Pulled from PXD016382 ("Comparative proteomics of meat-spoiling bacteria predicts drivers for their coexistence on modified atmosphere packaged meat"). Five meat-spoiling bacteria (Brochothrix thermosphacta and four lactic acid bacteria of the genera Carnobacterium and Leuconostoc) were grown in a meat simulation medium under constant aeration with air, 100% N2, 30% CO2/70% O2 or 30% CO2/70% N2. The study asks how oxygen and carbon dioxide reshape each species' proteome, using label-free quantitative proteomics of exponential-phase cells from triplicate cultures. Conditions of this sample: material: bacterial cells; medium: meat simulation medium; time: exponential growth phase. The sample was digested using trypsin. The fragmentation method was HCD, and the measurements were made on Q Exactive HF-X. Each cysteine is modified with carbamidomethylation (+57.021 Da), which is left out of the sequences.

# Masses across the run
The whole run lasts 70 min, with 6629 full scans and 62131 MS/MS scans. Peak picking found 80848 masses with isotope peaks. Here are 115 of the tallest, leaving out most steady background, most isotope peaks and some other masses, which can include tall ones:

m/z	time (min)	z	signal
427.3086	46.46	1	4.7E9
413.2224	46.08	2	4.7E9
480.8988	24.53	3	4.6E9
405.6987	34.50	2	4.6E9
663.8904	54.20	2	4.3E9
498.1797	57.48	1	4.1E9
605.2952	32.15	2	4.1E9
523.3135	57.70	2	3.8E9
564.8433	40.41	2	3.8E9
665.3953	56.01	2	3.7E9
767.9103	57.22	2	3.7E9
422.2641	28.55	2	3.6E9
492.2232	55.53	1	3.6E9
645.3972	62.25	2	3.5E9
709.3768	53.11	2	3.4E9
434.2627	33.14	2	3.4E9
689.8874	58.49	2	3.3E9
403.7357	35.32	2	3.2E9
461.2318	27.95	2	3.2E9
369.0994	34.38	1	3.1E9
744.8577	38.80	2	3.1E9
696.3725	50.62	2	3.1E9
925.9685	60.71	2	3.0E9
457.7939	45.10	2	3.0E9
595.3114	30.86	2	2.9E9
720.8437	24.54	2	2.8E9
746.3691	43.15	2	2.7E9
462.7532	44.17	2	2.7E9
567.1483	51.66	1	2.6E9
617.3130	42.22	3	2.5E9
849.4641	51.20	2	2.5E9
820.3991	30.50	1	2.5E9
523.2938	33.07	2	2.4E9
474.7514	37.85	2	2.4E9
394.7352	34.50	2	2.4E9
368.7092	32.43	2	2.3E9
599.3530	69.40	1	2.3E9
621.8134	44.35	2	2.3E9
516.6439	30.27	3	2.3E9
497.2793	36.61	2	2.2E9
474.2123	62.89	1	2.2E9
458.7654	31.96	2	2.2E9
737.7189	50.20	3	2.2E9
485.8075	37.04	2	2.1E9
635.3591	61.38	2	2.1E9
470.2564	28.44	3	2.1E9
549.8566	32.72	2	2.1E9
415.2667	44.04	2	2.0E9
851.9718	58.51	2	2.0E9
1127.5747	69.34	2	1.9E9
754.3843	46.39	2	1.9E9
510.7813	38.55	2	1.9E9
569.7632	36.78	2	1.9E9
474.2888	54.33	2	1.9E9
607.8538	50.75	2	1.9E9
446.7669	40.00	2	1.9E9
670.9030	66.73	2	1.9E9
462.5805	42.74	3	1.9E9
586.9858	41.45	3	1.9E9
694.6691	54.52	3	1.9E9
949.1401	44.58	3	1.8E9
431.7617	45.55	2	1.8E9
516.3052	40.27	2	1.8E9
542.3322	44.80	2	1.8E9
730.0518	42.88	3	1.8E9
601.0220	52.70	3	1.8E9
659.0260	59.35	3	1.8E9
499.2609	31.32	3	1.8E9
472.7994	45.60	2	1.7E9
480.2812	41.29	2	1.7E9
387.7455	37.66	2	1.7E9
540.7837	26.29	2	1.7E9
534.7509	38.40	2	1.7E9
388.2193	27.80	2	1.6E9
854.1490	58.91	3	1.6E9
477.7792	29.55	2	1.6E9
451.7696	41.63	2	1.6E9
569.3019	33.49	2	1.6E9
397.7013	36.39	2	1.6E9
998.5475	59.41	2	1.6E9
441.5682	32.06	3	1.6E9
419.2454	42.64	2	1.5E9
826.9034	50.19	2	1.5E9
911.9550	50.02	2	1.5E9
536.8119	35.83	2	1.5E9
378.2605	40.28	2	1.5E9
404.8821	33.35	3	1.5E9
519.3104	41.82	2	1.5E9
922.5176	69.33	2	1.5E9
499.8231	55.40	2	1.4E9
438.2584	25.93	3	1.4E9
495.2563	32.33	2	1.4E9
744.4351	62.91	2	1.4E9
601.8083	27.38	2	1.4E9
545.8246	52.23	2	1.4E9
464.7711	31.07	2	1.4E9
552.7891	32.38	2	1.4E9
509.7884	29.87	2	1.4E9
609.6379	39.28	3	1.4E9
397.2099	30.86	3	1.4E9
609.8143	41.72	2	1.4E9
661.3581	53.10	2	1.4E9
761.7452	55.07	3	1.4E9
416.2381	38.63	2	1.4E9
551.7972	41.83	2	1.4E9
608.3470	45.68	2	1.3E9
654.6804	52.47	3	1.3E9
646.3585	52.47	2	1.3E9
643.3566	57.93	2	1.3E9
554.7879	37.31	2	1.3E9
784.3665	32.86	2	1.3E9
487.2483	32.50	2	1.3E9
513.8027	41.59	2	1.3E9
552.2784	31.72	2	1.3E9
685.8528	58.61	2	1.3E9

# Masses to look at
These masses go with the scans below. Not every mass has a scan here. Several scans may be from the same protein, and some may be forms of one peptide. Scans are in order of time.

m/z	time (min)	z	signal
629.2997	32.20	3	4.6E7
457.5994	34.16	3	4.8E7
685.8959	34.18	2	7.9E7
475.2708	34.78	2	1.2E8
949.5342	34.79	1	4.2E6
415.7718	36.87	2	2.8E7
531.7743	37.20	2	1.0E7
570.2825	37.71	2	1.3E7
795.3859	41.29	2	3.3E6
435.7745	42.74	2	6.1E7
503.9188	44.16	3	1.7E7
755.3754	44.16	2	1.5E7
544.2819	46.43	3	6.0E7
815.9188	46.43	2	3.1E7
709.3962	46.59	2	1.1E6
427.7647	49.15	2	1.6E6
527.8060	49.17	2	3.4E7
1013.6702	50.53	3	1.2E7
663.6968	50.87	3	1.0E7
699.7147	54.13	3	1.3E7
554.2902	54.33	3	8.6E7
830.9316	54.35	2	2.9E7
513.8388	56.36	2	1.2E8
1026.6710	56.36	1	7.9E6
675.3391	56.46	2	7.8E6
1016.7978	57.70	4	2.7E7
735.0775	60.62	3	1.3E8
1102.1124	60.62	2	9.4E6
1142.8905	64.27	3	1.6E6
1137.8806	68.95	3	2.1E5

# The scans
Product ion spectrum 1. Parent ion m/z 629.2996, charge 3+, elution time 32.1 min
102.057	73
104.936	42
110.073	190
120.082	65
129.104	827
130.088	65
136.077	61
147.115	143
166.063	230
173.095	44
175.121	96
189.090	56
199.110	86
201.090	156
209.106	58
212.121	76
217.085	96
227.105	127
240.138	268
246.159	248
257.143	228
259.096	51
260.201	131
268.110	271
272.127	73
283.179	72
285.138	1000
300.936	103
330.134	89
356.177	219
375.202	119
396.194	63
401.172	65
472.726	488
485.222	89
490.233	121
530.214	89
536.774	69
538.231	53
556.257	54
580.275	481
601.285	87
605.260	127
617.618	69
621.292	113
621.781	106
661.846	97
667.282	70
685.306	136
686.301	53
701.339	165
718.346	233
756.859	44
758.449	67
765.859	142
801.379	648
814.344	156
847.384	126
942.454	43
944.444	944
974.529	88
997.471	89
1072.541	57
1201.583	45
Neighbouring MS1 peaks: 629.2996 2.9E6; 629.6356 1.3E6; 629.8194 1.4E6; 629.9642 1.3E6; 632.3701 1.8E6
Peaks accounted for: y1 +R 175.121, y2 +A 246.159, y3 +E 375.202, y4 +D 490.233, y5 +D 605.260, y6 +L 718.346, y7 +E 847.384, y8 +P 944.444, y8^2+ 472.726, y9 +K 1072.541, y9^2+ 536.774, y10 +E 1201.583, y12^2+ +AE 701.339, y13^2+ +E 765.859, y14^2+ +A 801.379, y15^3+ +H 580.275, b2 +FH 285.138, b3 +A 356.177, b4 +E 485.222, b5 +A 556.257, b6 +E 685.306, b7 +E 814.344, b8 +K 942.454, y13-H2O^2+ 756.859, a2 257.143, internal AE-CO 173.095, internal PE-CO 199.110, internal AE 201.090, internal HA 209.106, internal PE 227.105, internal EE 259.096, internal AEA 272.127, internal EAE 330.134, internal AEAE 401.172, immonium E 102.057, immonium H 110.073, immonium F 120.082
Assignment: FHAEAEEKPELDDEAR
Confidence in the match: 99%
Other candidates: none found
From: Arginine--tRNA ligase (argS, A0AAW9K761)

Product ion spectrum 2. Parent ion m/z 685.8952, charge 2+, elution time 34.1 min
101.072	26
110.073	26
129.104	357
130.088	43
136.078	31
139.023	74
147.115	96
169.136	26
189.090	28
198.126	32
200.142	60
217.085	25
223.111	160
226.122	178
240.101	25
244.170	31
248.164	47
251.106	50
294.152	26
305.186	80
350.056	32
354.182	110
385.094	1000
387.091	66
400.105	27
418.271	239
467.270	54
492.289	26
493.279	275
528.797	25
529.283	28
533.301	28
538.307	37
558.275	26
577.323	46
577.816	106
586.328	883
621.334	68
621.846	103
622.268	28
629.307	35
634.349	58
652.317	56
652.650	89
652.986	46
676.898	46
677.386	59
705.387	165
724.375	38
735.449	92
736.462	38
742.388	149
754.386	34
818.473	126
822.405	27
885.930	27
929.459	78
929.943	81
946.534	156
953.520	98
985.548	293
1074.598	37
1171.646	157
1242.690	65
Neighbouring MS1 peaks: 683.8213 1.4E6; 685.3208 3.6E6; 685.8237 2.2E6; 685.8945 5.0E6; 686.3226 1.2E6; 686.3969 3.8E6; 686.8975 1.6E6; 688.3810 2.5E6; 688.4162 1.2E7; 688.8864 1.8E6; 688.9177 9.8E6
Peaks accounted for: y1 +K 147.115, y2 +T 248.164, y3 +G 305.186, y4 +L 418.271, y5 +D 533.301, y6 +T 634.349, y7 +A 705.387, y8 +I 818.473, y9 +Q 946.534, y10 +Q 1074.598, y11 +P 1171.646, y11^2+ 586.328, y12 +A 1242.690, y12^2+ 621.846, b2 +KA 200.142, b9 953.520, y1-H2O 129.104, y1-NH3 130.088, y10-H2O^2+ 528.797, y10-NH3^2+ 529.283, y11-H2O^2+ 577.323, y11-NH3^2+ 577.816, precursor-NH3^2+ 677.386, internal PQQ 354.182, internal PQQI 467.270, internal PQQIA 538.307, immonium Q 101.072
Assignment: KAPQQIATDLGTK
Confidence in the match: 99%
Other candidates: none found
From: Arginine--tRNA ligase (argS, A0AAW9K761)

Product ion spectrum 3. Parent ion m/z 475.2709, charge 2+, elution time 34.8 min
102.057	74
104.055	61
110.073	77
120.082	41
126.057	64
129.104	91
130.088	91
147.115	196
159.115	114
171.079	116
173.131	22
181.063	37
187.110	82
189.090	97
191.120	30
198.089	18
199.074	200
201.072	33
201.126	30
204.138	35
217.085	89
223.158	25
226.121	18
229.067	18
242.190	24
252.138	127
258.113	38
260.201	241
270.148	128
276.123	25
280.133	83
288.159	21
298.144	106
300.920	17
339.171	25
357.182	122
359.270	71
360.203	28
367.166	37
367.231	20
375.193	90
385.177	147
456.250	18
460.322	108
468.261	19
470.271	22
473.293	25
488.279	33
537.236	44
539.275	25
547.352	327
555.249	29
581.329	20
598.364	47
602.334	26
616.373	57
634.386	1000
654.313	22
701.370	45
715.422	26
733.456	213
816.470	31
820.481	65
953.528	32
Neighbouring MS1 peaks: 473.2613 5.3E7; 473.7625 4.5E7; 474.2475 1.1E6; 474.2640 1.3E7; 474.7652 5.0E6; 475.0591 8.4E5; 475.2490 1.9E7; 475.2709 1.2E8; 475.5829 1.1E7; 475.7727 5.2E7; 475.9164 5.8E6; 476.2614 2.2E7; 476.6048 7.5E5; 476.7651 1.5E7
Peaks accounted for: y1 +K 147.115, y2 +L 260.201, y3 +V 359.270, y4 +T 460.322, y5 +S 547.352, y6 +S 634.386, y7 +V 733.456, y7^2+ 367.231, b2 +ES 217.085, y1-H2O 129.104, y1-NH3 130.088, y2-H2O 242.190, y6-H2O 616.373, b2-H2O 199.074, b3-H2O 298.144, b4-H2O 385.177, a1 102.057, a2 189.090, a3 288.159, internal SV-CO 159.115, internal TV-CO 173.131, internal SV 187.110, internal TV 201.126, internal SST-H2O 258.113, internal SST 276.123, internal VSST 375.193
Assignment: ESVSSTVLK
Confidence in the match: 99%
Other candidates: none found
From: Arginine--tRNA ligase (argS, A0AAW9K761)
Probable second peptide in the scan: MNPQHTIEIGQR, 3+, precursor 475.25. Ions: y3 360.203, y4 473.293, y5 602.334, y6 715.422, y7 816.470, y8 953.528

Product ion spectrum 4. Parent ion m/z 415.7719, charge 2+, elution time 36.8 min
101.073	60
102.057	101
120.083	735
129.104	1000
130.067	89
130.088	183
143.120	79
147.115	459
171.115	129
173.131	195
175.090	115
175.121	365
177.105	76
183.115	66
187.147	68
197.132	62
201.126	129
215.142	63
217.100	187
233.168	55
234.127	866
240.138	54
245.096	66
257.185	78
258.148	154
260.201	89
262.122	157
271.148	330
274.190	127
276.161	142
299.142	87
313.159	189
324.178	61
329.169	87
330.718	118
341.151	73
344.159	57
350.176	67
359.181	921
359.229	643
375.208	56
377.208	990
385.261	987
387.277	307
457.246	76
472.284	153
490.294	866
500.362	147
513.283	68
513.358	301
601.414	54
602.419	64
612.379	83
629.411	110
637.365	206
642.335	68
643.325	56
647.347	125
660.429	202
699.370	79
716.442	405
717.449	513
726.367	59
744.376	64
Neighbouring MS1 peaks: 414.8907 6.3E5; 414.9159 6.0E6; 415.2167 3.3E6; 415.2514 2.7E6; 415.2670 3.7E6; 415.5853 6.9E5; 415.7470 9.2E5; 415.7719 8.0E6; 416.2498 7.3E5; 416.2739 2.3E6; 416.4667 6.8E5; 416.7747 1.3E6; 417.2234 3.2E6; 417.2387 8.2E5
Peaks accounted for: y1 +R 175.121, y3 +PI 385.261, y4 +K 513.358, y4^2+ 257.185, y5 +F 660.429, y5^2+ 330.718, y6 +G 717.449, y6^2+ 359.229, b2 +LG 171.115, a2 143.120, immonium F 120.083
Assignment: LGFKPIR
Confidence in the match: 99%
Other candidates: none found
From: Arginine--tRNA ligase (argS, A0AAW9K761)
Probable second peptide in the scan: IRNEETILVR, 3+, precursor 414.92. Ions: y2 274.190, y3 387.277, y4 500.362, b4 513.283, y5 601.414

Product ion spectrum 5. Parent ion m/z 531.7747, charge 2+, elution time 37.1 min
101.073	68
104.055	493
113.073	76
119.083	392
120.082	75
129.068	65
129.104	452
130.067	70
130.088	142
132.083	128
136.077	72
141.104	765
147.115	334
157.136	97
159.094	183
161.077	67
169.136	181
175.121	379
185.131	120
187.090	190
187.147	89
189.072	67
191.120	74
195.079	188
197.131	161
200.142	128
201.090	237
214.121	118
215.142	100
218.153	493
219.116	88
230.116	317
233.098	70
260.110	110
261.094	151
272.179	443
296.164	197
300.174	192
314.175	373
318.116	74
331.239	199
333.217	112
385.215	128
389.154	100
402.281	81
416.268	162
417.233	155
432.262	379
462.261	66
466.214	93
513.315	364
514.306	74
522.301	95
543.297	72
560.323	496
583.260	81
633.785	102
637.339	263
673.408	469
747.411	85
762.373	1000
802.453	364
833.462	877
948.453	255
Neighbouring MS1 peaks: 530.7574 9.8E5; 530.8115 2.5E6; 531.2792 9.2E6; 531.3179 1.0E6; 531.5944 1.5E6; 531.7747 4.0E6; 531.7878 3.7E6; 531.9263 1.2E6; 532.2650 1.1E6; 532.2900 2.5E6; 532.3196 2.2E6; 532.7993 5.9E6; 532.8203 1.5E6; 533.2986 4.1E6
Peaks accounted for: y1 +K 147.115, y3 +SV 333.217, y4 +E 462.261, y7 +GNE 762.373, y8 +W 948.453, b2 +LW 300.174, y1-H2O 129.104, y1-NH3 130.088, y8-NH3^2+ 466.214, b5-NH3 583.260, a2 272.179, immonium W 159.094
Assignment: LWGNEESVK via the M+1 peak
Confidence in the match: 99%
Other candidates: none found
From: Arginine--tRNA ligase (argS, A0AAW9K761)

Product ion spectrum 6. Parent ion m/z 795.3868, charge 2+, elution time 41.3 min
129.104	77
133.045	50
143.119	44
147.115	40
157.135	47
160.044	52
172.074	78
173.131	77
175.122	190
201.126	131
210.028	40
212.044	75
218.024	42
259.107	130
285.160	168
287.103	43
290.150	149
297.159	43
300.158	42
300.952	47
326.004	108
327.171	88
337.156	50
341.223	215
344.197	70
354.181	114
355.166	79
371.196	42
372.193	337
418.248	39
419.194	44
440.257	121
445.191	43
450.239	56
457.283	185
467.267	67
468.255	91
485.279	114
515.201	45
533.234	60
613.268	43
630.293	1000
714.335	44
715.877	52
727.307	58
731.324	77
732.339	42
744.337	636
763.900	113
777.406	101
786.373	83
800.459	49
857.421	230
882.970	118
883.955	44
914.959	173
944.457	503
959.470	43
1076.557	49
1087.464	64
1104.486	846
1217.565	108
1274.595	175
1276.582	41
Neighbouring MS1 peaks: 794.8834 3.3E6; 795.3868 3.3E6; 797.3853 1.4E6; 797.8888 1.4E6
Peaks accounted for: no ion series assigned
Assignment: no confident match

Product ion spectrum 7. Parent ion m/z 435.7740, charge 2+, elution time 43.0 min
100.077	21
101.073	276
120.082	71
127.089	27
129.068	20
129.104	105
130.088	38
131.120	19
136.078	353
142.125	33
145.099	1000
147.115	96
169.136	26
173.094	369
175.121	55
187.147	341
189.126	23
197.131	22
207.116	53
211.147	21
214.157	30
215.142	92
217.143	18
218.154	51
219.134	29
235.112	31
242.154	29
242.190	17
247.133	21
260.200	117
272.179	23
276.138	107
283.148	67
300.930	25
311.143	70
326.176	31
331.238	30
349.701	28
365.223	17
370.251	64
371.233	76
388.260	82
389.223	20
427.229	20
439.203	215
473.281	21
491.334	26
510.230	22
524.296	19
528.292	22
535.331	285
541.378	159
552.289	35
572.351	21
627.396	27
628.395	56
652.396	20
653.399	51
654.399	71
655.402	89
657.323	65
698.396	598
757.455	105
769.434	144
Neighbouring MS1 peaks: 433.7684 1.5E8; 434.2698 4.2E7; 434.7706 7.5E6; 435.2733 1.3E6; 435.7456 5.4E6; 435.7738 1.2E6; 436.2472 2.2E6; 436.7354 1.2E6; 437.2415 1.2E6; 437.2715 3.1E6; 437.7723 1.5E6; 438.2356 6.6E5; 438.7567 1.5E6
Peaks accounted for: y1 +K 147.115, y2 +A 218.154, y3 +I 331.238, y5 +PL 541.378, y7 +TD 757.455, b2 +IT 215.142, b4 +DP 427.229, b6 +LI 653.399, y1-H2O 129.104, y1-NH3 130.088, b2-H2O 197.131, a2 187.147
Assignment: ITDPLIAK
Confidence in the match: 99%
Other candidates: none found
From: Arginine--tRNA ligase (argS, A0AAW9K761)
Probable second peptide in the scan: TAYFQIK, 2+, precursor 435.75. Ions: b2 173.094, y2 260.200, y3 388.260, y4 535.331, y5 698.396, y6 769.434

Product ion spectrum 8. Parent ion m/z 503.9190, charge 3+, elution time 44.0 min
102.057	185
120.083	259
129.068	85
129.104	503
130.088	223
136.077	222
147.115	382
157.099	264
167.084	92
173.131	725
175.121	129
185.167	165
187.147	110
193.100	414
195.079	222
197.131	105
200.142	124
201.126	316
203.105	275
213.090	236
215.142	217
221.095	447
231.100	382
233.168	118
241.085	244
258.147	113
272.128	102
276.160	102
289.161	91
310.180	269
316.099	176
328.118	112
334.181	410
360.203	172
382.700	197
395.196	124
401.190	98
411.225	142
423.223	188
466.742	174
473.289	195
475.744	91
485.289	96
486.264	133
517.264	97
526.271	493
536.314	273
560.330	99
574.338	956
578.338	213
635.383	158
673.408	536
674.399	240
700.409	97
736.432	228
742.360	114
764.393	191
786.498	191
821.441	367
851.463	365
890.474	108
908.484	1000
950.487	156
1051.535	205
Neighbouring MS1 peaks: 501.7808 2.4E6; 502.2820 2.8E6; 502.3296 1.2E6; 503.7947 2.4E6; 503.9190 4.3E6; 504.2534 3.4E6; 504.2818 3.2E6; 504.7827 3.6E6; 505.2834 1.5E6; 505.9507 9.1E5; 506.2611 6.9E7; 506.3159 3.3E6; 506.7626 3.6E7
Peaks accounted for: y1 +K 147.115, y2 +Y 310.180, y4 +HI 560.330, y6 +FN 821.441, y6^2+ 411.225, y7 +E 950.487, y7^2+ 475.744, y8 +T 1051.535, y8^2+ 526.271, y1-H2O 129.104, y1-NH3 130.088, y7-H2O^2+ 466.742, y8-H2O^2+ 517.264, b2-H2O 241.085, b3-H2O 328.118, a1 102.057, a2 231.100, immonium F 120.083, immonium Y 136.077
Assignment: EESLTEFNHIYK
Confidence in the match: 99%
Other candidates: none found
From: Arginine--tRNA ligase (argS, A0AAW9K761)
Probable second peptide in the scan: GYLVTIANR, 2+, precursor 503.80. Ions: y1 175.121, b2 221.095, b3 334.181, y3 360.203, y4 473.289, y5 574.338, y6 673.408, y7 786.498

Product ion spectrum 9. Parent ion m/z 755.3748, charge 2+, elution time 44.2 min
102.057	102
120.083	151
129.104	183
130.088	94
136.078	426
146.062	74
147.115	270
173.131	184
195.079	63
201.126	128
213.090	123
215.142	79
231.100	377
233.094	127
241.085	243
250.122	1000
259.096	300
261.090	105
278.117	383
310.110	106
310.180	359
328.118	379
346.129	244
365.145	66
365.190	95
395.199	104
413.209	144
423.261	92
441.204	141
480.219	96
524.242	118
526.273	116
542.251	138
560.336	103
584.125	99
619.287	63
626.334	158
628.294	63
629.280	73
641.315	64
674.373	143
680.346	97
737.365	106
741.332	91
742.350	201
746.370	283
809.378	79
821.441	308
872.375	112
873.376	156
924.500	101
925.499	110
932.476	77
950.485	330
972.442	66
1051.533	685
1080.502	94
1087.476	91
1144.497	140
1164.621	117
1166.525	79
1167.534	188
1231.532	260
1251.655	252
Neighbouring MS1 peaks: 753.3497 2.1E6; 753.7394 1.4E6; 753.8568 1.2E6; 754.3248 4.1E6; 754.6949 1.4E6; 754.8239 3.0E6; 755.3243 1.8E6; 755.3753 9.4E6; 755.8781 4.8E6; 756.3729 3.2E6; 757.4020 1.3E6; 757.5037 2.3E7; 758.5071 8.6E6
The same neutral mass as scan 8, at another charge and at about the same time. Shared peaks include that scan's y1, y2, y6, y7, y8 and y8^2+.
Peaks accounted for: y1 +K 147.115, y2 +Y 310.180, y5 +NHI 674.373, y6 +F 821.441, y7 +E 950.485, y8 +T 1051.533, y8^2+ 526.273, y9 +L 1164.621, y10 +S 1251.655, y10^2+ 626.334, b2 +EE 259.096, b3 +S 346.129, b9 1087.476, y1-H2O 129.104, y1-NH3 130.088, y7-H2O 932.476, b2-H2O 241.085, b3-H2O 328.118, b4-H2O 441.204, b5-H2O 542.251, a1 102.057, a2 231.100, precursor-H2O^2+ 746.370, internal SL-CO 173.131, internal SL 201.126, internal LT 215.142, immonium F 120.083, immonium Y 136.078
Assignment: EESLTEFNHIYK
Confidence in the match: 99%
Other candidates: none found
From: Arginine--tRNA ligase (argS, A0AAW9K761)
Probable second peptide in the scan: NYSGDVMNFDM[+15.9949]AK, 2+, precursor 754.32. Ions: b2 278.117, y3 365.190, y4 480.219, y6 741.332, y7 872.375

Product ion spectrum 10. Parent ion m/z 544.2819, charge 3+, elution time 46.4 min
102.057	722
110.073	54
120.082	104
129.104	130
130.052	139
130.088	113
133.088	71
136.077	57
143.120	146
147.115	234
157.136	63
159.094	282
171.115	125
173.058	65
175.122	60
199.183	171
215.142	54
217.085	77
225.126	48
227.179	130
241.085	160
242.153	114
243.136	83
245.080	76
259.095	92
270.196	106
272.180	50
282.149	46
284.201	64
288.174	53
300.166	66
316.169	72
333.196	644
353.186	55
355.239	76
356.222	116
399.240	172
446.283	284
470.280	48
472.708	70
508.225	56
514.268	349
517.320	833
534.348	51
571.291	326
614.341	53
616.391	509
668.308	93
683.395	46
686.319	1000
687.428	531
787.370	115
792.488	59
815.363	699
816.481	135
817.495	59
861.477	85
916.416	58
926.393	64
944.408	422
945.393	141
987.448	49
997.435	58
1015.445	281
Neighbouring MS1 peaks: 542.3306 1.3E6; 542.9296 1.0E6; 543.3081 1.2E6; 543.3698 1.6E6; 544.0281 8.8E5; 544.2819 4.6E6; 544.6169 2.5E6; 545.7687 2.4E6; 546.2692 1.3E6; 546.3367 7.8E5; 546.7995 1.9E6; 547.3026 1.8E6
Peaks accounted for: y1 +K 147.115, y2 +W 333.196, y3 +L 446.283, y4 +A 517.320, y5 +V 616.391, y6 +A 687.428, b2 +RL 270.196, b3 +E 399.240, b4 +D 514.268, b5 +G 571.291, b6 +D 686.319, b7 +E 815.363, b8 +E 944.408, b8^2+ 472.708, b9 +A 1015.445, b9^2+ 508.225, y1-H2O 129.104, y1-NH3 130.088, y2-NH3 316.169, b6-H2O 668.308, b8-H2O 926.393, b9-H2O 997.435, a7 787.370, a8 916.416, a9 987.448, internal AV-CO 143.120, internal AV 171.115, internal DG 173.058, internal LE-CO 215.142, internal ED-CO 217.085, internal LE-H2O 225.126, internal EE-H2O 241.085, internal AVA 242.153, internal LE 243.136, internal ED 245.080, internal EE 259.095, internal VAL 284.201, internal AVAL 355.239, internal VALW 470.280, immonium E 102.057, immonium W 159.094
Assignment: RLEDGDEEAVALWK
Confidence in the match: 99%
Other candidates: none found
From: Arginine--tRNA ligase (argS, A0AAW9K761)

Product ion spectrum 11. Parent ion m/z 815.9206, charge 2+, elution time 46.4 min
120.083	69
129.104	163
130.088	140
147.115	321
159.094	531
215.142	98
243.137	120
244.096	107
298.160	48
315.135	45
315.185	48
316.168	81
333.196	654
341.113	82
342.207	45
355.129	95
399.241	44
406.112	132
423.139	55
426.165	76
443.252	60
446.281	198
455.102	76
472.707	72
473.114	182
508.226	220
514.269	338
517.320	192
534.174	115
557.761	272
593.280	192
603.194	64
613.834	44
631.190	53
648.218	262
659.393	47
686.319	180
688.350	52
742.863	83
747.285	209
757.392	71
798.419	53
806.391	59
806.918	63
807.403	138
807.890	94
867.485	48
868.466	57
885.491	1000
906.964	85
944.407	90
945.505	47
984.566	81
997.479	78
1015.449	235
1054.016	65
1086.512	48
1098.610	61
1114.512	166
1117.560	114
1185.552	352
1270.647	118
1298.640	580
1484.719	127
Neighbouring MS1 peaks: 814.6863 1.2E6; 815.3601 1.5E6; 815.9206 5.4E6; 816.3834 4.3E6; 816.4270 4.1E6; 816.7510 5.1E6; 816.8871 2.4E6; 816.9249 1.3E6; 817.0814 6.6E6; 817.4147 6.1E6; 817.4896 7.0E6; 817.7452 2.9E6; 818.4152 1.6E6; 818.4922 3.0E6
Same neutral mass as scan 10, at another charge and at about the same time. Recurring here: scan 10's b8, b8^2+, b9, b9^2+, y1, y2, y3 and y4.
Peaks accounted for: y1 +K 147.115, y2 +W 333.196, y3 +L 446.281, y4 +A 517.320, y10 1117.560, b3 +RLE 399.241, b4 +D 514.269, b6 +GD 686.319, b8 +EE 944.407, b8^2+ 472.707, b9 +A 1015.449, b9^2+ 508.226, b10 +V 1114.512, b10^2+ 557.761, b11 +A 1185.552, b11^2+ 593.280, b12 +L 1298.640, b13 +W 1484.719, b13^2+ 742.863, y1-H2O 129.104, y1-NH3 130.088, y2-H2O 315.185, y2-NH3 316.168, a10 1086.512, a12 1270.647, precursor-H2O^2+ 806.918, precursor-NH3^2+ 807.403, internal LE-CO 215.142, internal LE 243.137, immonium W 159.094
Assignment: RLEDGDEEAVALWK
Confidence in the match: 99%
Other candidates: none found
From: Arginine--tRNA ligase (argS, A0AAW9K761)

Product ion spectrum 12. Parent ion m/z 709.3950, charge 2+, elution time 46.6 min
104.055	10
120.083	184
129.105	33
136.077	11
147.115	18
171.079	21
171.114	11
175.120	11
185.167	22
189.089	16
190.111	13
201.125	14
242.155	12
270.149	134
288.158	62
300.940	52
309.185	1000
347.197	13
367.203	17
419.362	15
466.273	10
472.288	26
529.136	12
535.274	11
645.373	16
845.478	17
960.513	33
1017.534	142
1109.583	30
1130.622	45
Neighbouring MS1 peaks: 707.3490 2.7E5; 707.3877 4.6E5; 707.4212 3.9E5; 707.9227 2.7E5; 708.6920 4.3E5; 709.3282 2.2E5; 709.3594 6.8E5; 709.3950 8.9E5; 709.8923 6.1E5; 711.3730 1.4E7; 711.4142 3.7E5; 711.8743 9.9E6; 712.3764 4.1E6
Peaks accounted for: y1 +K 147.115, y3 +AE 347.197, y8 845.478, y9 +N[+0.9840] 960.513, y10 +G 1017.534, y11 +I 1130.622, b2 +ST 189.089, b3 +V 288.158, y1-H2O 129.105, b2-H2O 171.079, b3-H2O 270.149
Assignment: STVIGN[+0.9840]SIANIAEK
Confidence in the match: 98%
Other candidates: none found
From: Arginine--tRNA ligase (argS, A0AAW9K761)

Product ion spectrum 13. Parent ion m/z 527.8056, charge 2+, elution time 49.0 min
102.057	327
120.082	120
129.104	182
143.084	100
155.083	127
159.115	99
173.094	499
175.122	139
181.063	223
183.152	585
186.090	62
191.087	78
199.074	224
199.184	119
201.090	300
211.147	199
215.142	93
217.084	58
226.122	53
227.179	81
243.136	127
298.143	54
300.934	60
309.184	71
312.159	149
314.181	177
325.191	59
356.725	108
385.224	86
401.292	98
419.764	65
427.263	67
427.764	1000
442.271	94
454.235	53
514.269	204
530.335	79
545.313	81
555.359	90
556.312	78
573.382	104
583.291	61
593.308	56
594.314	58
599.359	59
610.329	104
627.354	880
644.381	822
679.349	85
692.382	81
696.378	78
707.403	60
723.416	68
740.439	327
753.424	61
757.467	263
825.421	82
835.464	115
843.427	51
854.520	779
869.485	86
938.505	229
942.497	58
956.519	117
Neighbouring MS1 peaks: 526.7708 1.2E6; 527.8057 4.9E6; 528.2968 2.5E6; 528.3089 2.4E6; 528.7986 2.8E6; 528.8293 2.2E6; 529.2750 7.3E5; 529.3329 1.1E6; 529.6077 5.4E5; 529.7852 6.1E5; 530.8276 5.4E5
Peaks accounted for: y1 +R 175.122, y3 +LL 401.292, y4 +E 530.335, y5 +N 644.381, y6 +I 757.467, y7 +P 854.520, y7^2+ 427.764, b2 +AE 201.090, b3 +P 298.143, y5-NH3 627.354, y5-NH3^2+ 314.181, y6-NH3 740.439, a2 173.094, internal PI-CO 183.152, internal LL-CO 199.184, internal PI 211.147, internal EL-CO 215.142, internal LL 227.179, internal EL 243.136, internal PIN 325.191, internal EPIN 454.235, immonium E 102.057
Assignment: AEPINELLR
Confidence in the match: 99%
Other candidates: none found
From: Arginine--tRNA ligase (argS, A0AAW9K761)

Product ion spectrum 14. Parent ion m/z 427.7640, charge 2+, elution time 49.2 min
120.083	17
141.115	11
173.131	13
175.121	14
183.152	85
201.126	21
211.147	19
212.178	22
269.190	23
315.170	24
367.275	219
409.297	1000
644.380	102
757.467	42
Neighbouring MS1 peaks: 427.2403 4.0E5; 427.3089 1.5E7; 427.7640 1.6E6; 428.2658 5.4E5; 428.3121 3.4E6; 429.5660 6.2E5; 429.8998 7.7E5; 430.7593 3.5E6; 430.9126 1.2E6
Compared with scan 13, this peptide measures about 200.08 Da lighter. The two peak together, so the shorter may have broken off the longer in the ion source. The peaks in common include that scan's y1, y5 and y6.
Peaks accounted for: y1 +R 175.121, y5 644.380, y6 +I 757.467, b2 +PI 211.147, a2 183.152
Assignment: PINELLR
Confidence in the match: 50%
Other candidates: none found
From: Arginine--tRNA ligase (argS, A0AAW9K761), if the peptide is right

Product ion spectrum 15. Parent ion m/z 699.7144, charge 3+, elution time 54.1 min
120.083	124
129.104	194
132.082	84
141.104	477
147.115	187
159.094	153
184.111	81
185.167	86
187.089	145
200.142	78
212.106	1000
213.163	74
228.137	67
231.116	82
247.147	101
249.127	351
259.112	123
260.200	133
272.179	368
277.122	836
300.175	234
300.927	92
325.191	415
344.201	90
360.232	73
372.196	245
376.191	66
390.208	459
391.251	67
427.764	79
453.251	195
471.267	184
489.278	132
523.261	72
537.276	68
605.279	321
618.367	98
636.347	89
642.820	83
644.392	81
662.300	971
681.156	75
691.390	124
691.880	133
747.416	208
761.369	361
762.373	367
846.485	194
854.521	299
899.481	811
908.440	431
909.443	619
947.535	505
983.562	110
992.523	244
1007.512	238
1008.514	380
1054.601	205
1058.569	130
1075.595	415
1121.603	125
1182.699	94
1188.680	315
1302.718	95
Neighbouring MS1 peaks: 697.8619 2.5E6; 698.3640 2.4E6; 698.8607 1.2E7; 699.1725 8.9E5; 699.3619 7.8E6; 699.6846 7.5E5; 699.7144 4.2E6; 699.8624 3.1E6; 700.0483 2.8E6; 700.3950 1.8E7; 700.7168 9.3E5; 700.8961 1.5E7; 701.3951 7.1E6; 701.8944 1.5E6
Peaks accounted for: y7 854.521, y7^2+ 427.764, y8 +E 983.562, y9 +A 1054.601, y10 +K 1182.699, y16^2+ 899.481, y17^2+ +W 992.523, b2 +LW 300.175, a2 272.179, immonium W 159.094
Assignment: LWGNEESVKAEPINELLR
Confidence in the match: 90%
Other candidates: none found
From: Arginine--tRNA ligase (argS, A0AAW9K761)
Probable second peptide in the scan: EFIVFVGPSGCGK, 2+, precursor 698.86. Ions: y1 147.115, b2 277.122, b3 390.208, b4 489.278, y6 605.279, b5 636.347, y7 662.300, y8 761.369, y9 908.440, y10 1007.512

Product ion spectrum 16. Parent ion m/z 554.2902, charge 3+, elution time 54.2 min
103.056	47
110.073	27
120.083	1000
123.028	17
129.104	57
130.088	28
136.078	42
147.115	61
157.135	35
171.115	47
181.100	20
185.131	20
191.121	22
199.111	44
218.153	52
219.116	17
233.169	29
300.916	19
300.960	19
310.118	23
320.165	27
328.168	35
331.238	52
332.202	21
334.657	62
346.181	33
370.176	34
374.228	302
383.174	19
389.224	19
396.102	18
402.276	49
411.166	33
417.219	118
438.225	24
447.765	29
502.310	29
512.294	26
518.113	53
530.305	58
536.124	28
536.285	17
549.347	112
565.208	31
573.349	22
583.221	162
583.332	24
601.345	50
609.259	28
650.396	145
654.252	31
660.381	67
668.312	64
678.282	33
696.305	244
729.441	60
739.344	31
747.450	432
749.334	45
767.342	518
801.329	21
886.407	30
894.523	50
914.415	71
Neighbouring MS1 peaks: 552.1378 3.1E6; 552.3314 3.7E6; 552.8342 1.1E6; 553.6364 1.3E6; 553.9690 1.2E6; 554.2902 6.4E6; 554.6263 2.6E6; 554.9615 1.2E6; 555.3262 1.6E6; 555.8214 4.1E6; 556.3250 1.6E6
Peaks accounted for: y1 +K 147.115, y2 +A 218.153, y3 +L 331.238, y4 +A 402.276, y5 +F 549.347, y6 +T 650.396, y7 +P 747.450, y7^2+ 374.228, y8 +F 894.523, y8^2+ 447.765, b4 411.166, b6 +GD 583.221, b7 +I 696.305, b8 +A 767.342, b9 +F 914.415, y1-H2O 129.104, y1-NH3 130.088, y7-H2O 729.441, b6-H2O 565.208, b8-H2O 749.334, a4 383.174, a7 668.312, a8 739.344, internal IA-CO 157.135, internal PT-CO 171.115, internal PT-H2O 181.100, internal IA 185.131, internal AF-CO 191.121, internal PT 199.111, internal AF 219.116, internal DHG 310.118, internal TFA 320.165, internal FPT-H2O 328.168, internal IAF 332.202, internal FPT 346.181, internal AFPT 417.219, internal PTFAL 530.305, internal PTFALA 601.345, immonium H 110.073, immonium F 120.083
Assignment: SADHGDIAFPTFALAK
Confidence in the match: 99%
Other candidates: none found
From: Arginine--tRNA ligase (argS, A0AAW9K761)

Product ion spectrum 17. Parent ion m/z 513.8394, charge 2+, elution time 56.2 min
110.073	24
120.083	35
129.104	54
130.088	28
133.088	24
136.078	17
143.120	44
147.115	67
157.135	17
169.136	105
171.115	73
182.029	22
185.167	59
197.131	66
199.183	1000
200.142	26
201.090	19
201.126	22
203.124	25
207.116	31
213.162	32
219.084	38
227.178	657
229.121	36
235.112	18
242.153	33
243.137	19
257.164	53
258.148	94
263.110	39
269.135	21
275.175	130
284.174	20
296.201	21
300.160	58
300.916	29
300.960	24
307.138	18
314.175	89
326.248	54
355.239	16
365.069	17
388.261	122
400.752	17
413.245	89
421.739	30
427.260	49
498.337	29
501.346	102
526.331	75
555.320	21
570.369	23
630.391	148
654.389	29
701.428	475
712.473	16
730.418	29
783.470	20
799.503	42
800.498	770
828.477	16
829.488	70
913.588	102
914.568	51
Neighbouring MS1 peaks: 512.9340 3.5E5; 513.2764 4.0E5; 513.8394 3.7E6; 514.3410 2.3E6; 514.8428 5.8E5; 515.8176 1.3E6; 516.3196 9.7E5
Peaks accounted for: y1 +K 147.115, y2 +Q 275.175, y3 +L 388.261, y4 +L 501.346, y5 +E 630.391, y6 +A 701.428, y7 +V 800.498, y7^2+ 400.752, y8 +L 913.588, b2 +LL 227.178, b3 +V 326.248, b5 +AE 526.331, y1-H2O 129.104, y1-NH3 130.088, y2-H2O 257.164, y2-NH3 258.148, y7-NH3 783.470, a2 199.183, a5 498.337, internal VA-CO 143.120, internal VA 171.115, internal LV-CO 185.167, internal AE 201.090, internal LV 213.162, internal LQ 242.153, internal EL 243.137, internal VAE 300.160, internal AEL 314.175, internal LLQ 355.239, internal LVAE 413.245, internal AELL 427.260
Assignment: LLVAELLQK
Confidence in the match: 99%
Other candidates: none found
From: Arginine--tRNA ligase (argS, A0AAW9K761)

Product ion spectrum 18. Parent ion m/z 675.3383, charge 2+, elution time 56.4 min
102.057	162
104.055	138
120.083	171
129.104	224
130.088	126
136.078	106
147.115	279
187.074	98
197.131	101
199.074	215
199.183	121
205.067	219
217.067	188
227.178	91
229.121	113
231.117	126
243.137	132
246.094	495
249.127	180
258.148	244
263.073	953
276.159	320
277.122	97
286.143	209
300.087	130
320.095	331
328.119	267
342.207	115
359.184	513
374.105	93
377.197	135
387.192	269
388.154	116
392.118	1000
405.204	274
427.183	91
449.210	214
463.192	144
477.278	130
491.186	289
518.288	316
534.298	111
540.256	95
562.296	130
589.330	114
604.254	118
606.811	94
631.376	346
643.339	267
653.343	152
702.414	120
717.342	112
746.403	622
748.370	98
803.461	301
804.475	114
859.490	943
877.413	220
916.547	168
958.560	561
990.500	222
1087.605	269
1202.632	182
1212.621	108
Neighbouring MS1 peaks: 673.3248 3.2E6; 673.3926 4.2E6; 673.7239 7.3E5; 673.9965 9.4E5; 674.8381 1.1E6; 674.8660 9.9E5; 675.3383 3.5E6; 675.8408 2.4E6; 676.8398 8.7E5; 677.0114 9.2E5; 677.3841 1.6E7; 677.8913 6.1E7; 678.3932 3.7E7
Peaks accounted for: y1 +K 147.115, y2 +E 276.159, y3 +E 405.204, y4 +L 518.288, y5 +L 631.376, y6 +D 746.403, y7 +L 859.490, y8 +V 958.560, y9 +E 1087.605, y10 +D 1202.632, b2 +M[+15.9949]D 263.073, b3 +E 392.118, b4 +V 491.186, y1-H2O 129.104, y1-NH3 130.088, y2-H2O 258.148, y3-H2O 387.192, b2-CH4SO 199.074, b3-CH4SO 328.119, b3-H2O 374.105, a4 463.192, precursor-CH4SO^2+ 643.339, internal LL-CO 199.183, internal LL 227.178, internal EV 229.121, internal LE 243.137, internal EVL 342.207, immonium E 102.057, immonium M 104.055
Assignment: M[+15.9949]DEVLDLLEEK
Confidence in the match: 99%
Other candidates: none found
From: Arginine--tRNA ligase (argS, A0AAW9K761)

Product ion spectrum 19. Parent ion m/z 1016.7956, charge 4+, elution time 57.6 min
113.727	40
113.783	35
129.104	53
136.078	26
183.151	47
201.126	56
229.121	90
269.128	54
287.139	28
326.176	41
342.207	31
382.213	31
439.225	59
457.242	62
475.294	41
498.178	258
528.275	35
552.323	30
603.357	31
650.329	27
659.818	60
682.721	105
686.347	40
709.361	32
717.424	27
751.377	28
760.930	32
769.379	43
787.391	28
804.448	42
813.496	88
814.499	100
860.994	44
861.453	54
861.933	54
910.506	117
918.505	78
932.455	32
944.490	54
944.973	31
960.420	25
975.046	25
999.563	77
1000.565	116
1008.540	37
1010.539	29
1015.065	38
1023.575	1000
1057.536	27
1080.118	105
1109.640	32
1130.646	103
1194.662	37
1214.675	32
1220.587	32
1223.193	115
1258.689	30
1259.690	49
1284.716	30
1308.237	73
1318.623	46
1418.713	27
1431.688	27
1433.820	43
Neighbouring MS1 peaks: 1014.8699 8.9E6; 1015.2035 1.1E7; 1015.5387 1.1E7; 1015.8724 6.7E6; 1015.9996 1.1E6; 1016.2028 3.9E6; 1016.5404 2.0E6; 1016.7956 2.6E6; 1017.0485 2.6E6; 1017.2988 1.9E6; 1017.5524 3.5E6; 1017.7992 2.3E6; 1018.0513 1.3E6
Peaks accounted for: y8 910.506, y10 +AK 1109.640, y13 +PNI 1433.820, y13^2+ 717.424, y14^2+ +S 760.930, y15^2+ +S 804.448, y16^2+ +L 860.994, y17^2+ +D 918.505, y18^2+ +I 975.046, y19^2+ +P 1023.575, y19^3+ 682.721, y20^2+ +I 1080.118, y21^2+ +T 1130.646, y22^2+ +Q 1194.662, y23^2+ +G 1223.193, y25^2+ +GL 1308.237, b2 +EV 229.121, b3 +L 342.207, b4 +D 457.242, b5 +A 528.275, b7 +GT 686.347, b8 +T 787.391, y11-NH3^2+ 603.357, y19-NH3^2+ 1015.065, y23-NH3^2+ 1214.675, b4-H2O 439.225, b8-H2O 769.379, b9-H2O 932.455, b13-H2O 1318.623, b14-H2O 1431.688, a2 201.126, internal GQT-H2O 269.128, internal GQT 287.139, internal PID 326.176, immonium Y 136.078
Assignment: EVLDAGTTYGNQSIGLGQTIPIDLSSPNIAKPISMGHLR
Confidence in the match: 90%
Other candidates: none found
From: Arginine--tRNA ligase (argS, A0AAW9K761)

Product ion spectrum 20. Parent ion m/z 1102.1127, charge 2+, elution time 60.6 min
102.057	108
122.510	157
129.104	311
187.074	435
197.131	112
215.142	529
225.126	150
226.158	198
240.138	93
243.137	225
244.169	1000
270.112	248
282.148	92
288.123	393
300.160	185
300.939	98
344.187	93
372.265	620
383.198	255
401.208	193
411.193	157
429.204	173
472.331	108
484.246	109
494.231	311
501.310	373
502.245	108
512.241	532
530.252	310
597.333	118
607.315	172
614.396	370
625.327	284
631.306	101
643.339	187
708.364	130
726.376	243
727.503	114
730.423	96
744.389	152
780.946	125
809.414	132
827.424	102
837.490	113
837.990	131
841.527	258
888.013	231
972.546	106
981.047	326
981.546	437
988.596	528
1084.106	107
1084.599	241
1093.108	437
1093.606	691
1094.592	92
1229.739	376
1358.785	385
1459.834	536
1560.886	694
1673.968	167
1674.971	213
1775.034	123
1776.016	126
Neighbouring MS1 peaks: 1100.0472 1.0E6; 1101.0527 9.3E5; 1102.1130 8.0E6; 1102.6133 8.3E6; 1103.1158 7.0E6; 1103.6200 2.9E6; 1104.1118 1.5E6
Peaks accounted for: y2 +PK 244.169, y3 +K 372.265, y4 +E 501.310, y5 +L 614.396, y7 +NL 841.527, y8 +F 988.596, y10 +QI 1229.739, y11 +E 1358.785, y12 +T 1459.834, y12^2+ 730.423, y13 +T 1560.886, y13^2+ 780.946, y14 +L 1673.968, y14^2+ 837.490, y15 +T 1775.034, y15^2+ 888.013, y17^2+ +GE 981.047, b2 +EI 243.137, b3 +G 300.160, b4 +E 429.204, b5 +T 530.252, b6 +L 643.339, b7 +T 744.389, y1-H2O 129.104, y2-H2O 226.158, b2-H2O 225.126, b3-H2O 282.148, b4-H2O 411.193, b5-H2O 512.241, b6-H2O 625.327, b7-H2O 726.376, b8-H2O 827.424, a1 102.057, a2 215.142, a4 401.208, precursor-H2O^2+ 1093.108, precursor-NH3^2+ 1093.606, internal GE 187.074, internal GET-H2O 270.112, internal GET 288.123, internal ETL 344.187, y14^2+ M+1 837.990, y17^2+ M+1 981.546, y14 M+1 1674.971
Assignment: EIGETLTTEQIFNLLEKPK
Confidence in the match: 99%
Other candidates: none found
From: Arginine--tRNA ligase (argS, A0AAW9K761)

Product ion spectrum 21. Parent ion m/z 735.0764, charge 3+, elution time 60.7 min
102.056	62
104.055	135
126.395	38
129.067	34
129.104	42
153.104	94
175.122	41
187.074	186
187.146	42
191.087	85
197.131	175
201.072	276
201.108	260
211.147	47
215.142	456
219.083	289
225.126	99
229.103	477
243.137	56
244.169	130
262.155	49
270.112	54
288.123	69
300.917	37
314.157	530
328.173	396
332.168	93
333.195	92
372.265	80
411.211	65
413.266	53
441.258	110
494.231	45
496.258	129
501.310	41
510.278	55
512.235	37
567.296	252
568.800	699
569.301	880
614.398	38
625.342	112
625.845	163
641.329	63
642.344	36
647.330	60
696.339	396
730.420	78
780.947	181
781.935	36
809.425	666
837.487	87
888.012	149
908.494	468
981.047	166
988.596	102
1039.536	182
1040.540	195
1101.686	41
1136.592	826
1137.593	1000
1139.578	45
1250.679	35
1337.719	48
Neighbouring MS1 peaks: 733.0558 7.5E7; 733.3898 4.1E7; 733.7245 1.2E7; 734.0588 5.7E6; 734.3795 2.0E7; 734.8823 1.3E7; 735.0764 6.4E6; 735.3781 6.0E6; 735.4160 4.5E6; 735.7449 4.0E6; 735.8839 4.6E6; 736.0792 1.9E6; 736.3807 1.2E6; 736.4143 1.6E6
Same neutral mass as scan 20, in a different charge state and at about the same time. The peaks in common include that scan's y4, y5, y8, y12^2+, y13^2+, y14^2+, y15^2+ and y17^2+.
Peaks accounted for: y2 +PK 244.169, y3 +K 372.265, y4 +E 501.310, y5 +L 614.398, y8 +FNL 988.596, y9 +I 1101.686, y12^2+ +TEQ 730.420, y13^2+ +T 780.947, y14^2+ +L 837.487, y15^2+ +T 888.012, y17^2+ +GE 981.047, b2 +EI 243.137, y1-H2O 129.104, b2-H2O 225.126, a1 102.056, a2 215.142
Assignment: EIGETLTTEQIFNLLEKPK
Confidence in the match: 99%
Other candidates: none found
From: Arginine--tRNA ligase (argS, A0AAW9K761)

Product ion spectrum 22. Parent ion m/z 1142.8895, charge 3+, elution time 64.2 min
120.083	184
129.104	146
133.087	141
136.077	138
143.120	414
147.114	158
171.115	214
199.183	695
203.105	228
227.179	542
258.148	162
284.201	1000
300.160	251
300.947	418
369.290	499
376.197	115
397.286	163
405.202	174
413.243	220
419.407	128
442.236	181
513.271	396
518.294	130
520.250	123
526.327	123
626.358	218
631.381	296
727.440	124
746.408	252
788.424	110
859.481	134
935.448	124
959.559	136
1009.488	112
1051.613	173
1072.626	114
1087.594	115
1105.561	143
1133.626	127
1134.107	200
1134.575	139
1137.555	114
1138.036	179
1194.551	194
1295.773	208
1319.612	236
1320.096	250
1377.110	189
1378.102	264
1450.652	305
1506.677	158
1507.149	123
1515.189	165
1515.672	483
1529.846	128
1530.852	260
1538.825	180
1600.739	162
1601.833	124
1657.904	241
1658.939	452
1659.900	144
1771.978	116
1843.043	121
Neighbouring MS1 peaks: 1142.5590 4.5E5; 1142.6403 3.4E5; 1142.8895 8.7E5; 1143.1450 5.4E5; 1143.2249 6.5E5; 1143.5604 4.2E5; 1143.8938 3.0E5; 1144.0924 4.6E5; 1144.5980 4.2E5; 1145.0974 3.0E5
Peaks accounted for: y1 +K 147.114, y3 +EE 405.202, y3^2+ 203.105, y4 +L 518.294, y5 +L 631.381, y6 +D 746.408, y7 +L 859.481, y9 +EV 1087.594, y15^2+ 935.448, y19^2+ 1137.555, y20^2+ +N 1194.551, y22^2+ +SY 1319.612, y23^2+ +D 1377.110, y24^2+ +F 1450.652, y25^2+ +E 1515.189, b2 +LL 227.179, b3 +G 284.201, b4 +I 397.286, b5 +E 526.327, b7 +FD 788.424, y1-H2O 129.104, y2-H2O 258.148, y25-NH3^2+ 1506.677, b10-H2O 1134.575, a2 199.183, a4 369.290, internal GIE 300.160, internal LGIE 413.243, immonium F 120.083, immonium Y 136.077
Assignment: LLGIEFDSYNGEAFYNDKM[+15.9949]DEVLDLLEEK via the M+1 peak
Confidence in the match: 90%
Other candidates: none found
From: Arginine--tRNA ligase (argS, A0AAW9K761)

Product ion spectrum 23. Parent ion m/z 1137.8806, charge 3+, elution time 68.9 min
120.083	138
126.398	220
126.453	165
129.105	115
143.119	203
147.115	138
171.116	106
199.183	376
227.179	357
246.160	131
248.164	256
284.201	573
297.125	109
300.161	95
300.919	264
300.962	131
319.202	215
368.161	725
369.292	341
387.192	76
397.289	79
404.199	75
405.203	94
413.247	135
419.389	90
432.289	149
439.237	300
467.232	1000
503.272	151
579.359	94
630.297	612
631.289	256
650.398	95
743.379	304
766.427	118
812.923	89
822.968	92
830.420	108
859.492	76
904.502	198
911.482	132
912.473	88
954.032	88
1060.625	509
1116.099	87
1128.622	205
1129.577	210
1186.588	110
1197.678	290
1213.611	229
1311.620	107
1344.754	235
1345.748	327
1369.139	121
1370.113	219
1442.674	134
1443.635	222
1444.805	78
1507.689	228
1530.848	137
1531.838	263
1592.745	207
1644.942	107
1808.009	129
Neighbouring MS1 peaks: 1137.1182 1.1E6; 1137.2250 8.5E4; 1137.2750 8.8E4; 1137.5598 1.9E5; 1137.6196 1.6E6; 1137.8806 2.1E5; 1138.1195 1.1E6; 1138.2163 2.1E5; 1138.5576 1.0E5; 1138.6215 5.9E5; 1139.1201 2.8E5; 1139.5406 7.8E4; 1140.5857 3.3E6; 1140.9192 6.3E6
Peaks accounted for: y1 +K 147.115, y3 +EE 405.203, y7 859.492, y22^2+ 1311.620, y23^2+ +D 1369.139, y24^2+ +F 1442.674, b2 +LL 227.179, b3 +G 284.201, b4 +I 397.289, y1-H2O 129.105, y3-H2O 387.192, a2 199.183, a4 369.292, immonium F 120.083
Assignment: LLGIEFDSYNGEAFYNDKMDEVLDLLEEK via the M+2 peak
Confidence in the match: 80%
Other candidates: LLGIEFDSYN[+0.9840]GEAFYNDKMDEVLDLLEEK via the M+1 peak, 10%
From: Arginine--tRNA ligase (argS, A0AAW9K761)

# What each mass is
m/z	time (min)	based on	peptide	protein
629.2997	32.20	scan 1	FHAEAEEKPELDDEAR	argS
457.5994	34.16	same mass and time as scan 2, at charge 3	KAPQQIATDLGTK	argS
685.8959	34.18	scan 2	KAPQQIATDLGTK	argS
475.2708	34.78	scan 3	ESVSSTVLK	argS
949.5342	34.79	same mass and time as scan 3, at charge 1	ESVSSTVLK	argS
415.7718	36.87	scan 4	LGFKPIR	argS
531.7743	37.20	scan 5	LWGNEESVK via the M+1 peak	argS
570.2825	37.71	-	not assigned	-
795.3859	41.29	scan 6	not assigned	-
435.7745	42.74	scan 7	ITDPLIAK	argS
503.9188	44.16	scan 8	EESLTEFNHIYK	argS
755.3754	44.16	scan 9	EESLTEFNHIYK	argS
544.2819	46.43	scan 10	RLEDGDEEAVALWK	argS
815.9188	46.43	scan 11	RLEDGDEEAVALWK	argS
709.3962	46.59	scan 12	STVIGN[+0.9840]SIANIAEK	argS
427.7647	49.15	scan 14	PINELLR (uncertain)	argS, if the peptide is right
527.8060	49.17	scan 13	AEPINELLR	argS
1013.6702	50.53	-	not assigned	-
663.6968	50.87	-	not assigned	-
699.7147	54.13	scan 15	LWGNEESVKAEPINELLR	argS
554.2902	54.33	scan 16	SADHGDIAFPTFALAK	argS
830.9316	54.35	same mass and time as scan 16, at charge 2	SADHGDIAFPTFALAK	argS
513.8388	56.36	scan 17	LLVAELLQK	argS
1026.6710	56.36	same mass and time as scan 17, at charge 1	LLVAELLQK	argS
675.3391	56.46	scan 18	M[+15.9949]DEVLDLLEEK	argS
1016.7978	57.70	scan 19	EVLDAGTTYGNQSIGLGQTIPIDLSSPNIAKPISMGHLR	argS
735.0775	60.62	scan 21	EIGETLTTEQIFNLLEKPK	argS
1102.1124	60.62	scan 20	EIGETLTTEQIFNLLEKPK	argS
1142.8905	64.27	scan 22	LLGIEFDSYNGEAFYNDKM[+15.9949]DEVLDLLEEK via the M+1 peak	argS
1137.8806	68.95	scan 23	LLGIEFDSYNGEAFYNDKMDEVLDLLEEK via the M+2 peak (uncertain)	argS

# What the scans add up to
- Scans 1, 2, 3, 4, 5, 7, 8, 9, 10, 11, 12, 13, 15, 16, 17, 18, 19, 20, 21, 22 and 23: 17 peptides of Arginine--tRNA ligase (argS, A0AAW9K761). These scans cover residues 5-48, 52-72, 87-155, 175-192, 197-212, 217-230 and 234-274 of its 563 residues. Scan 14 may belong here too.